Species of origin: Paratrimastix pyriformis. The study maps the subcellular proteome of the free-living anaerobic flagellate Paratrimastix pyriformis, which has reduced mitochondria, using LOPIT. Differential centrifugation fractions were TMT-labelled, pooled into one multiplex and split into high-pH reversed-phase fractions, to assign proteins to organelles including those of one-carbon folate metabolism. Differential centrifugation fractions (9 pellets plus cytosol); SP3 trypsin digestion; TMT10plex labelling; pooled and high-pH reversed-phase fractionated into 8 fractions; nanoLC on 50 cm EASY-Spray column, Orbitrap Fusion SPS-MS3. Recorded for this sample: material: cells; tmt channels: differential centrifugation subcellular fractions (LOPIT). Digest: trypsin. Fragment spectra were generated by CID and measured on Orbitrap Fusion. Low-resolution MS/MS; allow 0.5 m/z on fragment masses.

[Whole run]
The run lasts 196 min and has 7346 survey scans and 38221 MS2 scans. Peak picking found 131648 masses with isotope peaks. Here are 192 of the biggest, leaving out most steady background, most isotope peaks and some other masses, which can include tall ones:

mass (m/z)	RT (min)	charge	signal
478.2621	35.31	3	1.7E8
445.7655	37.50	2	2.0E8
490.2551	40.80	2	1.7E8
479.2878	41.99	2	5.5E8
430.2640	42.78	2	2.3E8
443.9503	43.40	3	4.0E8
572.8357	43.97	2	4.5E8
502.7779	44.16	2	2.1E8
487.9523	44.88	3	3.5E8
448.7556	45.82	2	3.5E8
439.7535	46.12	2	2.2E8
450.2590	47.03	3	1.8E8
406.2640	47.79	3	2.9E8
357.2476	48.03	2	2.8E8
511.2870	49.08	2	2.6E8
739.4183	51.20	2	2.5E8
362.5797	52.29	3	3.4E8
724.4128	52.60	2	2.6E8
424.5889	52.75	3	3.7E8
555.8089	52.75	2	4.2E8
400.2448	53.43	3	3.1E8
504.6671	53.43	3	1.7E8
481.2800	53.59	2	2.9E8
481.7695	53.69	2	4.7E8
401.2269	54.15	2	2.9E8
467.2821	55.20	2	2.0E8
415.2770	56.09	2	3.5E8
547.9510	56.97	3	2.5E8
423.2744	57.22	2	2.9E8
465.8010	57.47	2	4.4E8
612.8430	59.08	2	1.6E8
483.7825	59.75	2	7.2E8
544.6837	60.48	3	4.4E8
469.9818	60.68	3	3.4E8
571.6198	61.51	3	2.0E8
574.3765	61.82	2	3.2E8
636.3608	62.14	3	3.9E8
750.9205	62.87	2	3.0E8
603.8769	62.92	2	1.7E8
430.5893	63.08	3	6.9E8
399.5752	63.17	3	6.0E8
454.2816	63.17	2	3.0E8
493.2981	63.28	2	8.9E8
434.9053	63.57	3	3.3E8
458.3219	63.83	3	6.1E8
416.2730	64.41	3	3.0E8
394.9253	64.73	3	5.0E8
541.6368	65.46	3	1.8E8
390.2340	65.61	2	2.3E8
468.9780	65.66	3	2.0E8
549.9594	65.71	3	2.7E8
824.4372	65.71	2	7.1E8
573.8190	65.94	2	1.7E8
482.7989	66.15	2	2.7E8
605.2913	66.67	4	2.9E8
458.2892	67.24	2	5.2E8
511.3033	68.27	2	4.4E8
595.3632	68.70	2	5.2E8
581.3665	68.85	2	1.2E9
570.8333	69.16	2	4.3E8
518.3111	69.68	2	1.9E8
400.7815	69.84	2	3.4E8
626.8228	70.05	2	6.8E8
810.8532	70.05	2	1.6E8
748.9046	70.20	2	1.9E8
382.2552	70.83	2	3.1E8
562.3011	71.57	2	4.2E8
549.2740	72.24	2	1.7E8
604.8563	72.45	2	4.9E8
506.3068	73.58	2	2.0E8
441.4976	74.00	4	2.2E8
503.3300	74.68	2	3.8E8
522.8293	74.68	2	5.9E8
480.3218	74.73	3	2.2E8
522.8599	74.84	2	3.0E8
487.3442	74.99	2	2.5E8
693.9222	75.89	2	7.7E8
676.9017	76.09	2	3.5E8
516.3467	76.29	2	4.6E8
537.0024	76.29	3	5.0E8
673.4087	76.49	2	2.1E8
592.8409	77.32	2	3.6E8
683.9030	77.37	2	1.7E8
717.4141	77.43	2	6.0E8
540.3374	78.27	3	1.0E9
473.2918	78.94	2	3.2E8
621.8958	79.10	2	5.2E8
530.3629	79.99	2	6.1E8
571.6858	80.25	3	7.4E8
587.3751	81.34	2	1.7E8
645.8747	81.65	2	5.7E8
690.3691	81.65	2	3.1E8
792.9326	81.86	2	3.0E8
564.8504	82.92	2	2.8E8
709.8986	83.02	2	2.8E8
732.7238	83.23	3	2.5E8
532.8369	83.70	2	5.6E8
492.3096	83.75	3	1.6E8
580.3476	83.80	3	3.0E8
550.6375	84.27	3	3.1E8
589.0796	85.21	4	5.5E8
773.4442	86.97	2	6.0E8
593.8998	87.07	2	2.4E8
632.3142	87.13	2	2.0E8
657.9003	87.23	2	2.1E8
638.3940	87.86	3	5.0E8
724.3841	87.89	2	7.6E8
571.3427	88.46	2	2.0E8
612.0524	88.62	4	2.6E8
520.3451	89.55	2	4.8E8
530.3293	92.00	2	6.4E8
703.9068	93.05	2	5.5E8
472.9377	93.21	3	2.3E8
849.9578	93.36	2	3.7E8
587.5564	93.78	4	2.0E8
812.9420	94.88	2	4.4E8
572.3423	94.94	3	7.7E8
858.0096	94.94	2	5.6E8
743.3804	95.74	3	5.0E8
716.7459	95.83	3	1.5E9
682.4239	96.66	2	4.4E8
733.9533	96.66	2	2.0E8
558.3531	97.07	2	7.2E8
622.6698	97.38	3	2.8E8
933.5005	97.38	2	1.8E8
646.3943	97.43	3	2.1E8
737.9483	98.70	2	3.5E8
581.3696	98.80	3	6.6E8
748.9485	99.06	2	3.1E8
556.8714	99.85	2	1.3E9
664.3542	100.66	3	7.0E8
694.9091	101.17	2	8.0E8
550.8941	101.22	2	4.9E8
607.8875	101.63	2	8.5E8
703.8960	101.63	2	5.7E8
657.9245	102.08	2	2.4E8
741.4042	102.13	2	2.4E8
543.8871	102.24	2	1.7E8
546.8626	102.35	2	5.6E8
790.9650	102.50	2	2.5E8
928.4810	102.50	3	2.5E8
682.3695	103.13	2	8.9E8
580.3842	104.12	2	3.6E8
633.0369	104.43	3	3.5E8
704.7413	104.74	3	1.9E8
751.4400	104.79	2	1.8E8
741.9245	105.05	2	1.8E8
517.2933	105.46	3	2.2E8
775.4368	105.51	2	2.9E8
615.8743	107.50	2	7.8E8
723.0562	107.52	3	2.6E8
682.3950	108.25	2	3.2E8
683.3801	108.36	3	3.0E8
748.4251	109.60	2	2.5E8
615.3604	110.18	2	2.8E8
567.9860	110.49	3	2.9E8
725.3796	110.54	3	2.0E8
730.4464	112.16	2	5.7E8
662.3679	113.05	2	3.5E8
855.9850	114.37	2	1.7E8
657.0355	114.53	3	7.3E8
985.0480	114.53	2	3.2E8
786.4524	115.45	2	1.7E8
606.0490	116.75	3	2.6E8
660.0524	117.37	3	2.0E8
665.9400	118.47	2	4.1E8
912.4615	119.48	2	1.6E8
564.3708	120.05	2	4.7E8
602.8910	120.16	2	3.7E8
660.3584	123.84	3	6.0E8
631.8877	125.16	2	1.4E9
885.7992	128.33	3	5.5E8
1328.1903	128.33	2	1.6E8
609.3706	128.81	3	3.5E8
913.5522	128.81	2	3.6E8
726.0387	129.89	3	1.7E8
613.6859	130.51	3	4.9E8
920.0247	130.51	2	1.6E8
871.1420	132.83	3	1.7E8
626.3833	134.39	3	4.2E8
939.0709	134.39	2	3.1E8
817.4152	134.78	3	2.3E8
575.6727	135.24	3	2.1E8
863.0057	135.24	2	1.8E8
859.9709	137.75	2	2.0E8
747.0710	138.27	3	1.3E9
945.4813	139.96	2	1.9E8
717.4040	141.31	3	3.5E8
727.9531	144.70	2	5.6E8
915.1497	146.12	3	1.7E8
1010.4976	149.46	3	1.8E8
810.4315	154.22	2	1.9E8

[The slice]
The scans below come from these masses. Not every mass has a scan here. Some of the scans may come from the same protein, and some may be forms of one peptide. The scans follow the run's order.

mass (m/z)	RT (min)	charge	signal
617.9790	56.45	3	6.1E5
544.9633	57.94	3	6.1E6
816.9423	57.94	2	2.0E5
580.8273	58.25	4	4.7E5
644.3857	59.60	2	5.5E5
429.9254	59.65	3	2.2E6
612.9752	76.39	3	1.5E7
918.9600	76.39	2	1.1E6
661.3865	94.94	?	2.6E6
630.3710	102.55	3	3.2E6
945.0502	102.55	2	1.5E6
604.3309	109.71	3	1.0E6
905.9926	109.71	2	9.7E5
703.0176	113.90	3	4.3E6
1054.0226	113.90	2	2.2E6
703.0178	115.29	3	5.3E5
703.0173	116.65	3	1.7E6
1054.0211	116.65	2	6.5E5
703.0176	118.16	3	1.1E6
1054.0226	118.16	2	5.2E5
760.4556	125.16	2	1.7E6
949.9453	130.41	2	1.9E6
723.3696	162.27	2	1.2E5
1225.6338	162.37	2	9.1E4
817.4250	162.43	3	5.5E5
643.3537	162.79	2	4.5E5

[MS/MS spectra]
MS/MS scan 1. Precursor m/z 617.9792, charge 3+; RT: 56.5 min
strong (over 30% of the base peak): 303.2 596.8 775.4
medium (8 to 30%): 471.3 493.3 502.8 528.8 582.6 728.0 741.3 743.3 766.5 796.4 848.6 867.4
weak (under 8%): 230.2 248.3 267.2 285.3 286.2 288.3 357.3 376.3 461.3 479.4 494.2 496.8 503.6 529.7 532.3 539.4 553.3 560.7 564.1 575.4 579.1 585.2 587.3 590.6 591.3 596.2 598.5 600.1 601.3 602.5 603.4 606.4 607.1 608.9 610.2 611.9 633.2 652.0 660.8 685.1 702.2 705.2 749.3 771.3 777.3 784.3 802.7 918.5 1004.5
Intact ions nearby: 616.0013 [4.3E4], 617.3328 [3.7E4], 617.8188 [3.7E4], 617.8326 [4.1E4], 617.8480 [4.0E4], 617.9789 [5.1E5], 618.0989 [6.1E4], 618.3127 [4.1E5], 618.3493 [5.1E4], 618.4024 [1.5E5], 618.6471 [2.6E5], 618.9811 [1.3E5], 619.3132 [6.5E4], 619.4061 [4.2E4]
Annotation: 775.4 [b12++]; 303.2 [y2]; 493.3 [b7++]; 867.4 [y7]; 848.6 [b6]; 796.4 [y6]; 502.8 [y8++]; 528.8 [b8++]; 766.5 [b12-H2O++]; 633.2 [y5]; 1004.5 [y8]; 749.3 [b5]; 532.3 [y4]
Best hit: (tmt)-GLM(ox)TTVHAYTNDQR
P(correct): 0.99
Also possible: n/a
From: Glyceraldehyde-3-phosphate dehydrogenase (GAPDH3, A0SNX1)

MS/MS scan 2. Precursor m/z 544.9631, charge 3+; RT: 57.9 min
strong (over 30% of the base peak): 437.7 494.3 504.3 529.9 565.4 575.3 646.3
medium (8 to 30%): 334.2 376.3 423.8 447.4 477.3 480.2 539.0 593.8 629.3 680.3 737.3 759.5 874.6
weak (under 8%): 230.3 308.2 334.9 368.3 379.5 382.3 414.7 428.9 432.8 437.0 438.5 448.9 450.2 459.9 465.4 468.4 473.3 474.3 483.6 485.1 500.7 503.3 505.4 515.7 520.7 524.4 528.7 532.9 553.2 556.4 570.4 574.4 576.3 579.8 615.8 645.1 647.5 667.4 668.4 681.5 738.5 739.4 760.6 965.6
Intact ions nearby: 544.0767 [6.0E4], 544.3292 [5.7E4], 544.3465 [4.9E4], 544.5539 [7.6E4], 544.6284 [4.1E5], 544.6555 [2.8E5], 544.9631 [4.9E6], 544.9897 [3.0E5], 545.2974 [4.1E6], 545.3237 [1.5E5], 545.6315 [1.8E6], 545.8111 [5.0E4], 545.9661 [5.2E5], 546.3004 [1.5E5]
Annotation: 529.9 [b8++]; 494.3 [b7++]; 437.7 [b6++]; 565.4 [b9++ or b3]; 504.3 [y3]; 646.3 [y5]; 575.3 [y4]; 593.8 [b10++]; 680.3 [b4]; 477.3 [y8++]; 539.0 [precursor-H2O+++]; 447.4 [y2]; 376.3 [y1]; 629.3 [b11++]; 759.5 [y6]; 737.3 [b5]; 505.4 [y3 isotope]; 576.3 [y4 isotope]; 647.5 [y5 isotope]; 645.1 [y11++]; 520.7 [b8-H2O++]; 556.4 [b9-H2O++]; 681.5 [b4 isotope]; 738.5 [b5 isotope]; 760.6 [y6 isotope]
Best hit: (tmt)-DGYDGHLAAGAK(tmt)
P(correct): 0.99
Also possible: n/a
From: Glyceraldehyde-3-phosphate dehydrogenase (GAPDH3, A0SNX1)

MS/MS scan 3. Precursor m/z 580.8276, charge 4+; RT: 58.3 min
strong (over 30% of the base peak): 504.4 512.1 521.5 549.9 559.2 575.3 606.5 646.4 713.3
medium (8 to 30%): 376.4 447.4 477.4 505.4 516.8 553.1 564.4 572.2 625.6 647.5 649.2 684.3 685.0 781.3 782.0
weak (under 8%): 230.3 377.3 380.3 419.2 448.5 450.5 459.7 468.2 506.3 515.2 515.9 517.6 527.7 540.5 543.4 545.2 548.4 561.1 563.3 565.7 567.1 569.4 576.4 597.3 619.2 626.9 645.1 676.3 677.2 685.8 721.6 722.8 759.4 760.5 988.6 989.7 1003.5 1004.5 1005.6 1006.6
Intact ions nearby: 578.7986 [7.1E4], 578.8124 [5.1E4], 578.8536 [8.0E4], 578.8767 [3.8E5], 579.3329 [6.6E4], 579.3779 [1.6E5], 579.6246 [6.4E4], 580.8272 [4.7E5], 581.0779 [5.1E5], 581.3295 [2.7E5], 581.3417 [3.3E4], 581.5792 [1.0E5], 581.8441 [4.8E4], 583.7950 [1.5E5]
Relative to scan 2, the neutral mass is about 687.41 Da heavier. Recurring here: scan 2's y1, y2, y3, y4, y5, y6, y8++ and y11++. Shifted by that mass, divided by the ion's charge: that scan's b6++ to 781.3 (b11++ here).
Annotation: 521.5 [b11+++]; 559.2 [b12+++]; 606.5 [b14+++]; 504.4 [y3]; 646.4 [y5]; 713.3 [b10++]; 575.3 [y4]; 684.3 [b9++]; 625.6 [b15+++]; 649.2 [b16+++]; 781.3 [b11++]; 505.4 [y3 isotope]; 477.4 [y8++]; 647.5 [y5 isotope]; 516.8 [b6++]; 447.4 [y2]; 376.4 [y1]; 759.4 [y6]; 576.4 [y4 isotope]; 645.1 [y11++]; 760.5 [y6 isotope]; 448.5 [y2 isotope]; 377.3 [y1 isotope]
Best hit: (tmt)-ATGTK(tmt)DGYDGHLAAGAK(tmt)
P(correct): 0.99
Also possible: n/a
From: Glyceraldehyde-3-phosphate dehydrogenase (GAPDH3, A0SNX1)

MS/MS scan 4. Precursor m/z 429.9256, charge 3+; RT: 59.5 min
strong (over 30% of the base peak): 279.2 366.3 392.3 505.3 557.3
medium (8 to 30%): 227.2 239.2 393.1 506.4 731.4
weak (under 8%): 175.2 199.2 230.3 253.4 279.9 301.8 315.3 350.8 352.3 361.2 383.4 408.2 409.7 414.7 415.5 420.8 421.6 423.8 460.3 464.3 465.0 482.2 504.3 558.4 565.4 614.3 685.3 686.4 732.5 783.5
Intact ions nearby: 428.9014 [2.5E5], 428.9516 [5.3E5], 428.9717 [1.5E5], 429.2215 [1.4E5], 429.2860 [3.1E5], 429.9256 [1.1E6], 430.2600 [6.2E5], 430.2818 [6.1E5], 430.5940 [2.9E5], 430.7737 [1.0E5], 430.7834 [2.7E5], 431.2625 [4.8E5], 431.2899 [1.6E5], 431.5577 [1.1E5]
Annotation: 392.3 [y7++]; 505.3 [b2]; 366.3 [b4++]; 557.3 [y5 or b8++]; 279.2 [y5++]; 731.4 [b4]; 506.4 [b2 isotope]; 383.4 [y7-H2O++]; 301.8 [b3++]; 783.5 [y7]; 686.4 [y6]; 732.5 [b4 isotope]; 361.2 [y3]; 460.3 [y4]
Best hit: K(tmt)FPEPVSVR
P(correct): 0.95
Also possible: n/a
From: Glyceraldehyde-3-phosphate dehydrogenase (GAPDH3, A0SNX1)

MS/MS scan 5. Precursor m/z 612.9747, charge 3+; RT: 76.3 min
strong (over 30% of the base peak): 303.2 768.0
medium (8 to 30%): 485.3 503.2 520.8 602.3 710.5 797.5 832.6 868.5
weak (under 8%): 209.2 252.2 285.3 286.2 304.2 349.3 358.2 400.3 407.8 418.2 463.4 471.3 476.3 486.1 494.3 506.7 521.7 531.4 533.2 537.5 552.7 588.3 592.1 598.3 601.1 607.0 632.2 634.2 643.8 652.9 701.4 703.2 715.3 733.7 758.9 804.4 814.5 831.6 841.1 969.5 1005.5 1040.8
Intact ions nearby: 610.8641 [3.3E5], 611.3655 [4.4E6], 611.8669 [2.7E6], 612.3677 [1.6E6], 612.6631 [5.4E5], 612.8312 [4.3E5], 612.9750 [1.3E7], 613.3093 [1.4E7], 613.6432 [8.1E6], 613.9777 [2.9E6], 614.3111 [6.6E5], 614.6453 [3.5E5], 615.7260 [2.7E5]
Relative to scan 1, this peptide measures about 15.01 Da lighter. Recurring here: scan 1's y2. Moved by the same mass, divided by the ion's charge: that scan's b8++ to 520.8, b12++ to 768.0.
Annotation: 768.0 [b12++]; 303.2 [y2]; 485.3 [b7++]; 832.6 [b6]; 520.8 [b8++]; 868.5 [y7]; 797.5 [y6]; 503.2 [y8++ or a3]; 710.5 [b11++ or y12-H2O++]; 602.3 [b9++]; 758.9 [b12-H2O++]; 733.7 [b5]; 634.2 [y5]; 418.2 [y3]; 652.9 [b10++]; 1005.5 [y8]; 814.5 [b6-H2O]; 286.2 [y2-NH3]; 715.3 [b5-H2O]; 533.2 [y4]
Best hit: (tmt)-GLMTTVHAYTN(deam)DQR
P(correct): 0.99
Also possible: n/a
From: Glyceraldehyde-3-phosphate dehydrogenase (GAPDH3, A0SNX1)

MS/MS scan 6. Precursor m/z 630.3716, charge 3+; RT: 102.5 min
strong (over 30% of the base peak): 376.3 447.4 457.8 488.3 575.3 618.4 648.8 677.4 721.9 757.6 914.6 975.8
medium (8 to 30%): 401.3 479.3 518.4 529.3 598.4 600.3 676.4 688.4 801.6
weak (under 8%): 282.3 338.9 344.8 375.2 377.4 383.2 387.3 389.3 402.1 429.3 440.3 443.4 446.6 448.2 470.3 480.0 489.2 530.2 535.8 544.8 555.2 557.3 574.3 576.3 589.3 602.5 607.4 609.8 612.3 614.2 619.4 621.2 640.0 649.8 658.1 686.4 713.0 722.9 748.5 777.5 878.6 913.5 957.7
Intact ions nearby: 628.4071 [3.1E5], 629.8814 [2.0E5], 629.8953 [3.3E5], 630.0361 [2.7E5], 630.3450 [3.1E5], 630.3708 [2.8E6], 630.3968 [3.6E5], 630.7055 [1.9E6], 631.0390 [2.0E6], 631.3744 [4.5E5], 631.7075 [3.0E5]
Annotation: 914.6 [b7]; 488.3 [y8++]; 721.9 [b13++]; 757.6 [b14++]; 376.3 [y1]; 457.8 [b7++]; 447.4 [y2]; 975.8 [y8]; 677.4 [b12-H2O++]; 575.3 [y4]; 801.6 [b6]; 401.3 [b6++]; 598.4 [b10-H2O++]; 518.4 [y3]; 479.3 [y8-H2O++]; 688.4 [b5]; 676.4 [y5]; 658.1 [b11++]; 607.4 [b10++]; 544.8 [y9++]; 576.3 [y4 isotope]; 448.2 [y2 isotope]; 377.4 [y1 isotope]; 574.3 [b4]; 443.4 [b3]; 777.5 [y6]; 338.9 [y5++]; 878.6 [y7]
Best hit: (tmt)-AAAMNIIPTTTGAAK(tmt)
P(correct): 0.99
Also possible: n/a
From: Glyceraldehyde-3-phosphate dehydrogenase (GAPDH3, A0SNX1)

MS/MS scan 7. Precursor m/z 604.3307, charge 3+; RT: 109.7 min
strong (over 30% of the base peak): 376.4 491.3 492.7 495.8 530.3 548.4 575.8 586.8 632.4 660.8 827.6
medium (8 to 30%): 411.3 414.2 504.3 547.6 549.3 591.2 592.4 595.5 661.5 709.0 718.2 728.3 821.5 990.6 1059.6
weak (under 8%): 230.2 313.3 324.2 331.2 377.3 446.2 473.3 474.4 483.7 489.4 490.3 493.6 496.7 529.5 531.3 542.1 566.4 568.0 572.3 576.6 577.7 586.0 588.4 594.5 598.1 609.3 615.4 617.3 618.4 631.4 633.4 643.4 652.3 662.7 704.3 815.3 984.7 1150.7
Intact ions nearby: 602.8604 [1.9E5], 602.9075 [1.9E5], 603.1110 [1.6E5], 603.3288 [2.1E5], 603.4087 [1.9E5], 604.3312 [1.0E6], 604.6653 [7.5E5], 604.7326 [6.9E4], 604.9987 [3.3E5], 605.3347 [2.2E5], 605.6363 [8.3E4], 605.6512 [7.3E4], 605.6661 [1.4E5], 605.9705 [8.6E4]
Annotation: 548.4 [y3]; 827.6 [b6]; 660.8 [b10++]; 575.8 [b8++]; 530.3 [y3-H2O]; 491.3 [y2]; 376.4 [y1]; 632.4 [b9++]; 492.7 [y6++]; 495.8 [b7++]; 661.5 [y4]; 718.2 [b11++]; 990.6 [b7]; 411.3 [y5++]; 821.5 [y5]; 414.2 [b6++]; 549.3 [y3 isotope]; 1150.7 [b8]; 615.4 [b4]; 331.2 [y4++]; 473.3 [y2-H2O]; 984.7 [y6]; 531.3 [y3-H2O isotope]; 662.7 [y4 isotope]; 643.4 [y4-H2O]; 377.3 [y1 isotope]
Best hit: (tmt)-VGNDIVYC(cam)LGDK(tmt)
P(correct): 0.99
Also possible: n/a
From: Glyceraldehyde-3-phosphate dehydrogenase (GAPDH3, A0SNX1)

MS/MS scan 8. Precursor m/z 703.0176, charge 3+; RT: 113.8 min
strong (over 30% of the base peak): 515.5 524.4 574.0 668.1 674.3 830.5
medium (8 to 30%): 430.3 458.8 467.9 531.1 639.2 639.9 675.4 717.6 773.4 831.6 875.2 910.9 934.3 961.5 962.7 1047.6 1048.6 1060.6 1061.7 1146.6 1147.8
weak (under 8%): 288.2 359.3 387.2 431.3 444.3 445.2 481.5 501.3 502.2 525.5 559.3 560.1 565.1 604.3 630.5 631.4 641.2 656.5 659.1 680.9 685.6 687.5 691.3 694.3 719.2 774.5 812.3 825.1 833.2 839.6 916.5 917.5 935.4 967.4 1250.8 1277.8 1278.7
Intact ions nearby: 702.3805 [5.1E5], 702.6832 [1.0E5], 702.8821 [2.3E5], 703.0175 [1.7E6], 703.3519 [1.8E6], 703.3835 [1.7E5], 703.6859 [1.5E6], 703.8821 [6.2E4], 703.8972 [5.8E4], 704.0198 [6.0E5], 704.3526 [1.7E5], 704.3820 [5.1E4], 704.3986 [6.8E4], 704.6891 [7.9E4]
Annotation: 574.0 [b8++]; 674.3 [y6]; 668.1 [b10++]; 830.5 [y8]; 524.4 [b7++]; 831.6 [y8 isotope]; 717.6 [b11++]; 675.4 [y6 isotope]; 961.5 [y9]; 467.9 [b6++]; 773.4 [y7]; 1047.6 [b7]; 531.1 [y10++]; 639.2 [b9++]; 1060.6 [y10]; 430.3 [y4]; 875.2 [b14++]; 1048.6 [b7 isotope]; 934.3 [b6]; 1146.6 [b8]; 910.9 [b15++]; 288.2 [y2]; 359.3 [y3]; 481.5 [y9++]; 774.5 [y7 isotope]; 839.6 [b13++]; 935.4 [b6 isotope]; 916.5 [b6-H2O]; 444.3 [b2]; 630.5 [b9-H2O++]; 917.5 [b6-H2O isotope]; 833.2 [b5]; 559.3 [y5]; 431.3 [y4 isotope]; 604.3 [b3]
Best hit: (tmt)-DVC(cam)DNTIVMGVN(deam)EAALR
P(correct): 0.95
Also possible: n/a
From: Glyceraldehyde-3-phosphate dehydrogenase (GAPDH3, A0SNX1)

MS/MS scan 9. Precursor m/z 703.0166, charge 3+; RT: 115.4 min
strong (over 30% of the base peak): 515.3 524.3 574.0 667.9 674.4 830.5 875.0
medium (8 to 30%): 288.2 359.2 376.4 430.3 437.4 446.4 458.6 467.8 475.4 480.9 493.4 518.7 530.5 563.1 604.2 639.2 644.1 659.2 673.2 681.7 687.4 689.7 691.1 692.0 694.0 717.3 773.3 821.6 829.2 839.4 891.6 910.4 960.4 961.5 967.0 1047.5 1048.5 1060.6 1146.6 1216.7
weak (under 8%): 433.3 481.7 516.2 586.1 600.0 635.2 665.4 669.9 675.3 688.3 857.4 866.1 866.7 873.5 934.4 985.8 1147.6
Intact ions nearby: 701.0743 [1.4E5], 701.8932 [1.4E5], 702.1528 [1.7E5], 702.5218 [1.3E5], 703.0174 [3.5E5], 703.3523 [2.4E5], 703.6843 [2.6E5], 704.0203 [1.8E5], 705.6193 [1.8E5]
Same precursor as scan 8, but 2 min later. Recurring here: that scan's y2, y3, y4, y6, y7, y8, y9 and y10.
Annotation: 574.0 [b8++]; 830.5 [y8]; 674.4 [y6]; 875.0 [b14++]; 667.9 [b10++]; 524.3 [b7++]; 910.4 [b15++]; 639.2 [b9++]; 773.3 [y7]; 717.3 [b11++]; 961.5 [y9]; 359.2 [y3]; 1060.6 [y10]; 288.2 [y2]; 1047.5 [b7]; 839.4 [b13++]; 430.3 [y4]; 1146.6 [b8]; 967.0 [b16++]; 604.2 [b3]; 1048.5 [b7 isotope]; 934.4 [b6]; 866.1 [b14-H2O++]; 675.3 [y6 isotope]; 1147.6 [b8 isotope]
Best hit: (tmt)-DVC(cam)DNTIVMGVN(deam)EAALR
P(correct): 0.95
Also possible: n/a
From: Glyceraldehyde-3-phosphate dehydrogenase (GAPDH3, A0SNX1)

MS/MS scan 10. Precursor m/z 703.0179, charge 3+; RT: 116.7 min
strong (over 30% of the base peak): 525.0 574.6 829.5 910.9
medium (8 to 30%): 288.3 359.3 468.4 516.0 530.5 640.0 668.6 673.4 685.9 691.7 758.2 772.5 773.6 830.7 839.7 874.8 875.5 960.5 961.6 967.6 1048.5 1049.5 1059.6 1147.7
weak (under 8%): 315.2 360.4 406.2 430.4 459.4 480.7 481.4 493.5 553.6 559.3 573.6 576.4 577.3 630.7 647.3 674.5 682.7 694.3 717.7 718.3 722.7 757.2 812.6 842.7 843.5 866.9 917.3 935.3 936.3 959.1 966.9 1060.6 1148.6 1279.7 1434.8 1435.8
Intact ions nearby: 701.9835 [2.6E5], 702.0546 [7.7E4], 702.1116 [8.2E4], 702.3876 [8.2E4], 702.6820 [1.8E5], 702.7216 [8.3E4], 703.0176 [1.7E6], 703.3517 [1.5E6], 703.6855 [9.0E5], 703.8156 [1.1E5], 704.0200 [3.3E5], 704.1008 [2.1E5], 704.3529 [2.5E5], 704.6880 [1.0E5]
Same precursor as scan 8, but 3 min later. A modification may sit on another residue here, which would move the fragments between the two sites. The peaks in common include that scan's b13++, b14++, b15++, y2, y3, y4 and y5.
Annotation: 574.6 [b8++]; 829.5 [y8]; 525.0 [b7++]; 910.9 [b15++]; 640.0 [b9++]; 830.7 [y8 isotope]; 839.7 [b13++]; 668.6 [b10++]; 359.3 [y3]; 673.4 [y6]; 1048.5 [b7]; 960.5 [y9]; 874.8 [b14++]; 772.5 [y7]; 1049.5 [b7 isotope]; 288.3 [y2]; 530.5 [y10++]; 1147.7 [b8]; 685.9 [y13-H2O++]; 1059.6 [y10]; 468.4 [b6++]; 430.4 [y4]; 935.3 [b6]; 576.4 [a3]; 1060.6 [y10 isotope]; 1148.6 [b8 isotope]; 480.7 [y9++]; 674.5 [y6 isotope]; 559.3 [y5]; 936.3 [b6 isotope]; 360.4 [y3 isotope]; 1435.8 [b11 isotope]; 1434.8 [b11]
Best hit: (tmt)-DVC(cam)DN(deam)TIVMGVNEAALR
P(correct): 0.85
Also possible: n/a
From: Glyceraldehyde-3-phosphate dehydrogenase (GAPDH3, A0SNX1)

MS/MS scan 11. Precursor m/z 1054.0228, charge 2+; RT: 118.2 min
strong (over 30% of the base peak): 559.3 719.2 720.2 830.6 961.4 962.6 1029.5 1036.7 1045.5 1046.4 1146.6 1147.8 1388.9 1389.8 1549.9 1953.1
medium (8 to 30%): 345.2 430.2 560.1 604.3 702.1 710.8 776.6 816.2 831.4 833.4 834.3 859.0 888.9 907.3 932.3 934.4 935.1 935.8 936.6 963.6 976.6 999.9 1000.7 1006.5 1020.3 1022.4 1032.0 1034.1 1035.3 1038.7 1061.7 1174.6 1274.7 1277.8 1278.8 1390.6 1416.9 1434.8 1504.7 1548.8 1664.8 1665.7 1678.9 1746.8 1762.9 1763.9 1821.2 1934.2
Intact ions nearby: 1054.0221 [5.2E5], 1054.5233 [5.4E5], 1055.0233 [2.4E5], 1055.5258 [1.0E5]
The same neutral mass as scan 8, in a different charge state, but 4 min later. Shared peaks include that scan's b3, b5, b6, b8, y4, y5, y8 and y9.
Annotation: 559.3 [y5]; 719.2 [b4]; 1388.9 [y13]; 830.6 [y8]; 1146.6 [b8]; 961.4 [y9]; 1029.5 [b7-H2O]; 1548.8 [b12]; 831.4 [y8 isotope]; 1277.8 [b9]; 1763.9 [y16 isotope]; 934.4 [b6]; 430.2 [y4]; 1762.9 [y16]; 345.2 [b1]; 1274.7 [y12]; 560.1 [y5 isotope]; 1278.8 [b9 isotope]; 604.3 [b3]; 816.2 [b5-NH3]; 833.4 [b5]; 1416.9 [b11-NH3]
Best hit: (tmt)-DVC(cam)DNTIVMGVN(deam)EAALR
P(correct): 0.95
Also possible: n/a
From: Glyceraldehyde-3-phosphate dehydrogenase (GAPDH3, A0SNX1)

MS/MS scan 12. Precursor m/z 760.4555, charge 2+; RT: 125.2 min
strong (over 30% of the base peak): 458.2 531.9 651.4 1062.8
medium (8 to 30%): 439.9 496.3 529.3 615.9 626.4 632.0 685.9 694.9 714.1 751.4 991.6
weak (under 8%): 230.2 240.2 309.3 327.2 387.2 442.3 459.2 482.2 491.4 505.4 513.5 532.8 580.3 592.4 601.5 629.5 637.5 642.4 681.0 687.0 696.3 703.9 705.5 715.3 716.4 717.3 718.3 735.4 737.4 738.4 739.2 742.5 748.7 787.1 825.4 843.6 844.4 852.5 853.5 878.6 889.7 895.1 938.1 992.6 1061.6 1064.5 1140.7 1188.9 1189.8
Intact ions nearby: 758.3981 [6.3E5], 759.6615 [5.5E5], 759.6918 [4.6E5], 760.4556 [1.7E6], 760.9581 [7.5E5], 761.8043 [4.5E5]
Annotation: 1062.8 [b8]; 458.2 [y5]; 531.9 [b8++]; 651.4 [b11++]; 615.9 [b10++]; 685.9 [b12-H2O++]; 694.9 [b12++]; 751.4 [precursor-H2O++]; 991.6 [b7]; 496.3 [b7++ or b3-NH3]; 626.4 [b4]; 529.3 [y6]; 439.9 [b6++]; 878.6 [b6]; 513.5 [b3]; 442.3 [b2]; 642.4 [y7]; 459.2 [y5 isotope]; 992.6 [b7 isotope]
Best hit: (tmt)-IVAIHDLAPAASL
P(correct): 0.99
Also possible: n/a
From: Glyceraldehyde-3-phosphate dehydrogenase (GAPDH3, A0SNX1)

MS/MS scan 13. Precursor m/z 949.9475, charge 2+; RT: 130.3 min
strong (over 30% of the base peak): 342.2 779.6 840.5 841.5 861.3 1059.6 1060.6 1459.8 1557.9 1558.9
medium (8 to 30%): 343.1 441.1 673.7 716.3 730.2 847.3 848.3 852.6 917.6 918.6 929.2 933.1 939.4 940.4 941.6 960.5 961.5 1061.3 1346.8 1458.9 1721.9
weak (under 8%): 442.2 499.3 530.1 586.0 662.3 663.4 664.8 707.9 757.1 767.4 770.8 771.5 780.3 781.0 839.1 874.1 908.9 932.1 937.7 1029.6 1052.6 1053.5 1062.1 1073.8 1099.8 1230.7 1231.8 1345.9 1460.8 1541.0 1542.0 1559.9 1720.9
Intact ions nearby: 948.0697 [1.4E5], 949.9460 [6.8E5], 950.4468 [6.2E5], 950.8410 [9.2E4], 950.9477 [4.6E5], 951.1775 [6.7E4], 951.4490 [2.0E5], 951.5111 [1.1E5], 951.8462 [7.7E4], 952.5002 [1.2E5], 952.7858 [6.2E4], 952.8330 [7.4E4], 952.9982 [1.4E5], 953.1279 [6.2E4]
Annotation: 840.5 [y7]; 342.2 [y2]; 1059.6 [b8]; 1557.9 [b13]; 841.5 [y7 isotope]; 960.5 [b7]; 1458.9 [b12]; 847.3 [b6]; 939.4 [y8]; 441.1 [y3]; 940.4 [y8 isotope]; 716.3 [b5]; 961.5 [b7 isotope]; 1052.6 [y9]; 1345.9 [b11]; 1230.7 [b10]; 1053.5 [y9 isotope]; 1720.9 [b14]; 442.2 [y3 isotope]
Best hit: (tmt)-EADGNMLVGNDIVYC(cam)
P(correct): 0.99
Also possible: n/a
From: Glyceraldehyde-3-phosphate dehydrogenase (GAPDH3, A0SNX1)

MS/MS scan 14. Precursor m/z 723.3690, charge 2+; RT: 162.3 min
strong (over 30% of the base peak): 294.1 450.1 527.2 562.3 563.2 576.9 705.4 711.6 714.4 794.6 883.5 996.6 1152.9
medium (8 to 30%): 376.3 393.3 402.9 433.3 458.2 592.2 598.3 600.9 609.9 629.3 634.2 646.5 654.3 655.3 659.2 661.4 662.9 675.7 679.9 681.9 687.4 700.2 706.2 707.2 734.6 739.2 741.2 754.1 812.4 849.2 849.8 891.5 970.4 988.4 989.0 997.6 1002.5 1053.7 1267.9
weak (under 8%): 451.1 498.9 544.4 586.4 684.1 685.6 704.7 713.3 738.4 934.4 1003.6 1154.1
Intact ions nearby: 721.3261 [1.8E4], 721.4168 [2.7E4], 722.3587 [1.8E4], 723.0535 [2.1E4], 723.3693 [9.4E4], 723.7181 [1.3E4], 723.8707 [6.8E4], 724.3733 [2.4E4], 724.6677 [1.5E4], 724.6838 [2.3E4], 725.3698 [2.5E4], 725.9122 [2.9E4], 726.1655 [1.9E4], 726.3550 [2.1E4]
Annotation: 1152.9 [b9]; 996.6 [b7]; 883.5 [b6]; 563.2 [y5]; 450.1 [y4]; 294.1 [y2]; 527.2 [a3]; 714.4 [precursor-H2O++]; 705.4 [y7]; 634.2 [y6]; 741.2 [b4]; 988.4 [y9]; 1267.9 [b10]; 812.4 [b5]; 458.2 [b2]; 1053.7 [b8]; 997.6 [b7 isotope]; 393.3 [y3]; 970.4 [y9-H2O]; 687.4 [y7-H2O]; 891.5 [y8]; 451.1 [y4 isotope]; 713.3 [a4]
Best hit: (tmt)-DLPWAALGVDC(cam)
P(correct): 0.99
Also possible: n/a
From: Glyceraldehyde-3-phosphate dehydrogenase (GAPDH3, A0SNX1)

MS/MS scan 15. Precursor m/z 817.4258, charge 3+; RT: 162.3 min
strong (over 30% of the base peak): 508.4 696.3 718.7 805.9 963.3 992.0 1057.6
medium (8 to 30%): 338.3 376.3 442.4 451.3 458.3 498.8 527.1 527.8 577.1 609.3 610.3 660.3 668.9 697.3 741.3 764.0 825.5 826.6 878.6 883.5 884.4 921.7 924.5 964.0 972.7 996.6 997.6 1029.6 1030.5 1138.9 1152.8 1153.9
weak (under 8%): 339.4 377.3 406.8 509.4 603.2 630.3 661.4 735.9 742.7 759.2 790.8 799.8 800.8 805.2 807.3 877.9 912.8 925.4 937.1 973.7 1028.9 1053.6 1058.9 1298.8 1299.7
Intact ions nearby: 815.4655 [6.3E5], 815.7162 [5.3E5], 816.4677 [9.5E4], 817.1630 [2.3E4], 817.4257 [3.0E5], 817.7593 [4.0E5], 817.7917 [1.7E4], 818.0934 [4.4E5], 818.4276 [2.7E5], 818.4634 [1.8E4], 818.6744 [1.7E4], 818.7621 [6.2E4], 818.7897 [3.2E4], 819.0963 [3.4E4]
Compared with scan 14, this peptide measures about 1004.53 Da heavier. The peaks in common include that scan's b2, b4, b6, b7 and b9. Moved by the same mass: that scan's y2 to 1298.8 (y11 here).
Annotation: 508.4 [y4]; 963.3 [b16-H2O++]; 696.3 [y6]; 338.3 [y2]; 609.3 [y5]; 577.1 [b9++]; 996.6 [b7]; 924.5 [y8]; 764.0 [b12++]; 921.7 [b15++]; 883.5 [b6]; 1152.8 [b9]; 997.6 [b7 isotope]; 825.5 [y7]; 697.3 [y6 isotope]; 741.3 [b4]; 442.4 [b6++]; 451.3 [y3]; 610.3 [y5 isotope]; 458.3 [b2]; 1138.9 [b19++]; 826.6 [y7 isotope]; 925.4 [y8 isotope]; 807.3 [y7-H2O]; 877.9 [b14++]; 1298.8 [y11]; 1299.7 [y11 isotope]; 509.4 [y4 isotope]
Best hit: (tmt)-DLPWAALGVDC(cam)VVESTGIYR
P(correct): 0.99
Also possible: n/a
From: Glyceraldehyde-3-phosphate dehydrogenase (GAPDH3, A0SNX1)

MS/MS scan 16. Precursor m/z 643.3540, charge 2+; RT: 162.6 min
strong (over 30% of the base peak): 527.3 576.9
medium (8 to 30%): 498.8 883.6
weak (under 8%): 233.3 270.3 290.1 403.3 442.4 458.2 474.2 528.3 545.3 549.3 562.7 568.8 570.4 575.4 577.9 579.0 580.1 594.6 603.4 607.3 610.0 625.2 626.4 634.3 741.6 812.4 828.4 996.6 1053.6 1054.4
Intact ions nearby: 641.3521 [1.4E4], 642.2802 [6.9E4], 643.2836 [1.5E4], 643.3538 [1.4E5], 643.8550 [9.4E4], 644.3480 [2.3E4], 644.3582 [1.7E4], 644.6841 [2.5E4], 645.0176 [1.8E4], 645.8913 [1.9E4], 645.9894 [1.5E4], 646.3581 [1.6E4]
Against scan 14, this peptide measures about 160.03 Da lighter. The peaks in common include that scan's b4, b5, b6, b7 and b8. Shifted by that mass: that scan's y4 to 290.1 (y3 here), y5 to 403.3 (y4 here), y7 to 545.3 (y6 here).
Annotation: 527.3 [a3]; 883.6 [b6]; 498.8 [b7++]; 996.6 [b7]; 403.3 [y4]; 634.3 [precursor-H2O++]; 1053.6 [b8]; 290.1 [y3]; 741.6 [b4]; 812.4 [b5]; 545.3 [y6]; 1054.4 [b8 isotope]
Best hit: (tmt)-DLPWAALGVD
P(correct): 0.99
Also possible: n/a
From: Glyceraldehyde-3-phosphate dehydrogenase (GAPDH3, A0SNX1)

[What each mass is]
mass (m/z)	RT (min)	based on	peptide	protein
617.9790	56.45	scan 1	(tmt)-GLM(ox)TTVHAYTNDQR	GAPDH3
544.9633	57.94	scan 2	(tmt)-DGYDGHLAAGAK(tmt)	GAPDH3
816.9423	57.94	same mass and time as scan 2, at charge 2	(tmt)-DGYDGHLAAGAK(tmt)	GAPDH3
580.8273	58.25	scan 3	(tmt)-ATGTK(tmt)DGYDGHLAAGAK(tmt)	GAPDH3
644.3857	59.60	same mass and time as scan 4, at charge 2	K(tmt)FPEPVSVR	GAPDH3
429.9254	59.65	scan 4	K(tmt)FPEPVSVR	GAPDH3
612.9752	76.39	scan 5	(tmt)-GLMTTVHAYTN(deam)DQR	GAPDH3
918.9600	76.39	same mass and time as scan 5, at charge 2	(tmt)-GLMTTVHAYTN(deam)DQR	GAPDH3
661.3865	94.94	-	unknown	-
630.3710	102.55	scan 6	(tmt)-AAAMNIIPTTTGAAK(tmt)	GAPDH3
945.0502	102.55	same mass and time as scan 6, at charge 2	(tmt)-AAAMNIIPTTTGAAK(tmt)	GAPDH3
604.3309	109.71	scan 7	(tmt)-VGNDIVYC(cam)LGDK(tmt)	GAPDH3
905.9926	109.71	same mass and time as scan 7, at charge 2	(tmt)-VGNDIVYC(cam)LGDK(tmt)	GAPDH3
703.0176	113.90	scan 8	(tmt)-DVC(cam)DNTIVMGVN(deam)EAALR	GAPDH3
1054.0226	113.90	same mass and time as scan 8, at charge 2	(tmt)-DVC(cam)DNTIVMGVN(deam)EAALR	GAPDH3
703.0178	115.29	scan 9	(tmt)-DVC(cam)DNTIVMGVN(deam)EAALR	GAPDH3
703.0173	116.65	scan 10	(tmt)-DVC(cam)DN(deam)TIVMGVNEAALR	GAPDH3
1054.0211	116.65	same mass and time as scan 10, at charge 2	(tmt)-DVC(cam)DN(deam)TIVMGVNEAALR	GAPDH3
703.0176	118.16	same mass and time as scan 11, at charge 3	(tmt)-DVC(cam)DNTIVMGVN(deam)EAALR	GAPDH3
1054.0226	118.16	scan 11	(tmt)-DVC(cam)DNTIVMGVN(deam)EAALR	GAPDH3
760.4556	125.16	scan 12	(tmt)-IVAIHDLAPAASL	GAPDH3
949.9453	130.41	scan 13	(tmt)-EADGNMLVGNDIVYC(cam)	GAPDH3
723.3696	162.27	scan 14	(tmt)-DLPWAALGVDC(cam)	GAPDH3
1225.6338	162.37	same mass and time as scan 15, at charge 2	(tmt)-DLPWAALGVDC(cam)VVESTGIYR	GAPDH3
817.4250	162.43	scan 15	(tmt)-DLPWAALGVDC(cam)VVESTGIYR	GAPDH3
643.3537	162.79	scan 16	(tmt)-DLPWAALGVD	GAPDH3

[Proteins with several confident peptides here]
- Scans 1, 2, 3, 4, 5, 6, 7, 8, 9, 10, 11, 12, 13, 14, 15 and 16: 12 peptides of Glyceraldehyde-3-phosphate dehydrogenase (GAPDH3, A0SNX1). These scans cover residues 36-48, 60-87, 92-111, 114-130, 140-156, 188-201 and 215-229 of its 351 residues.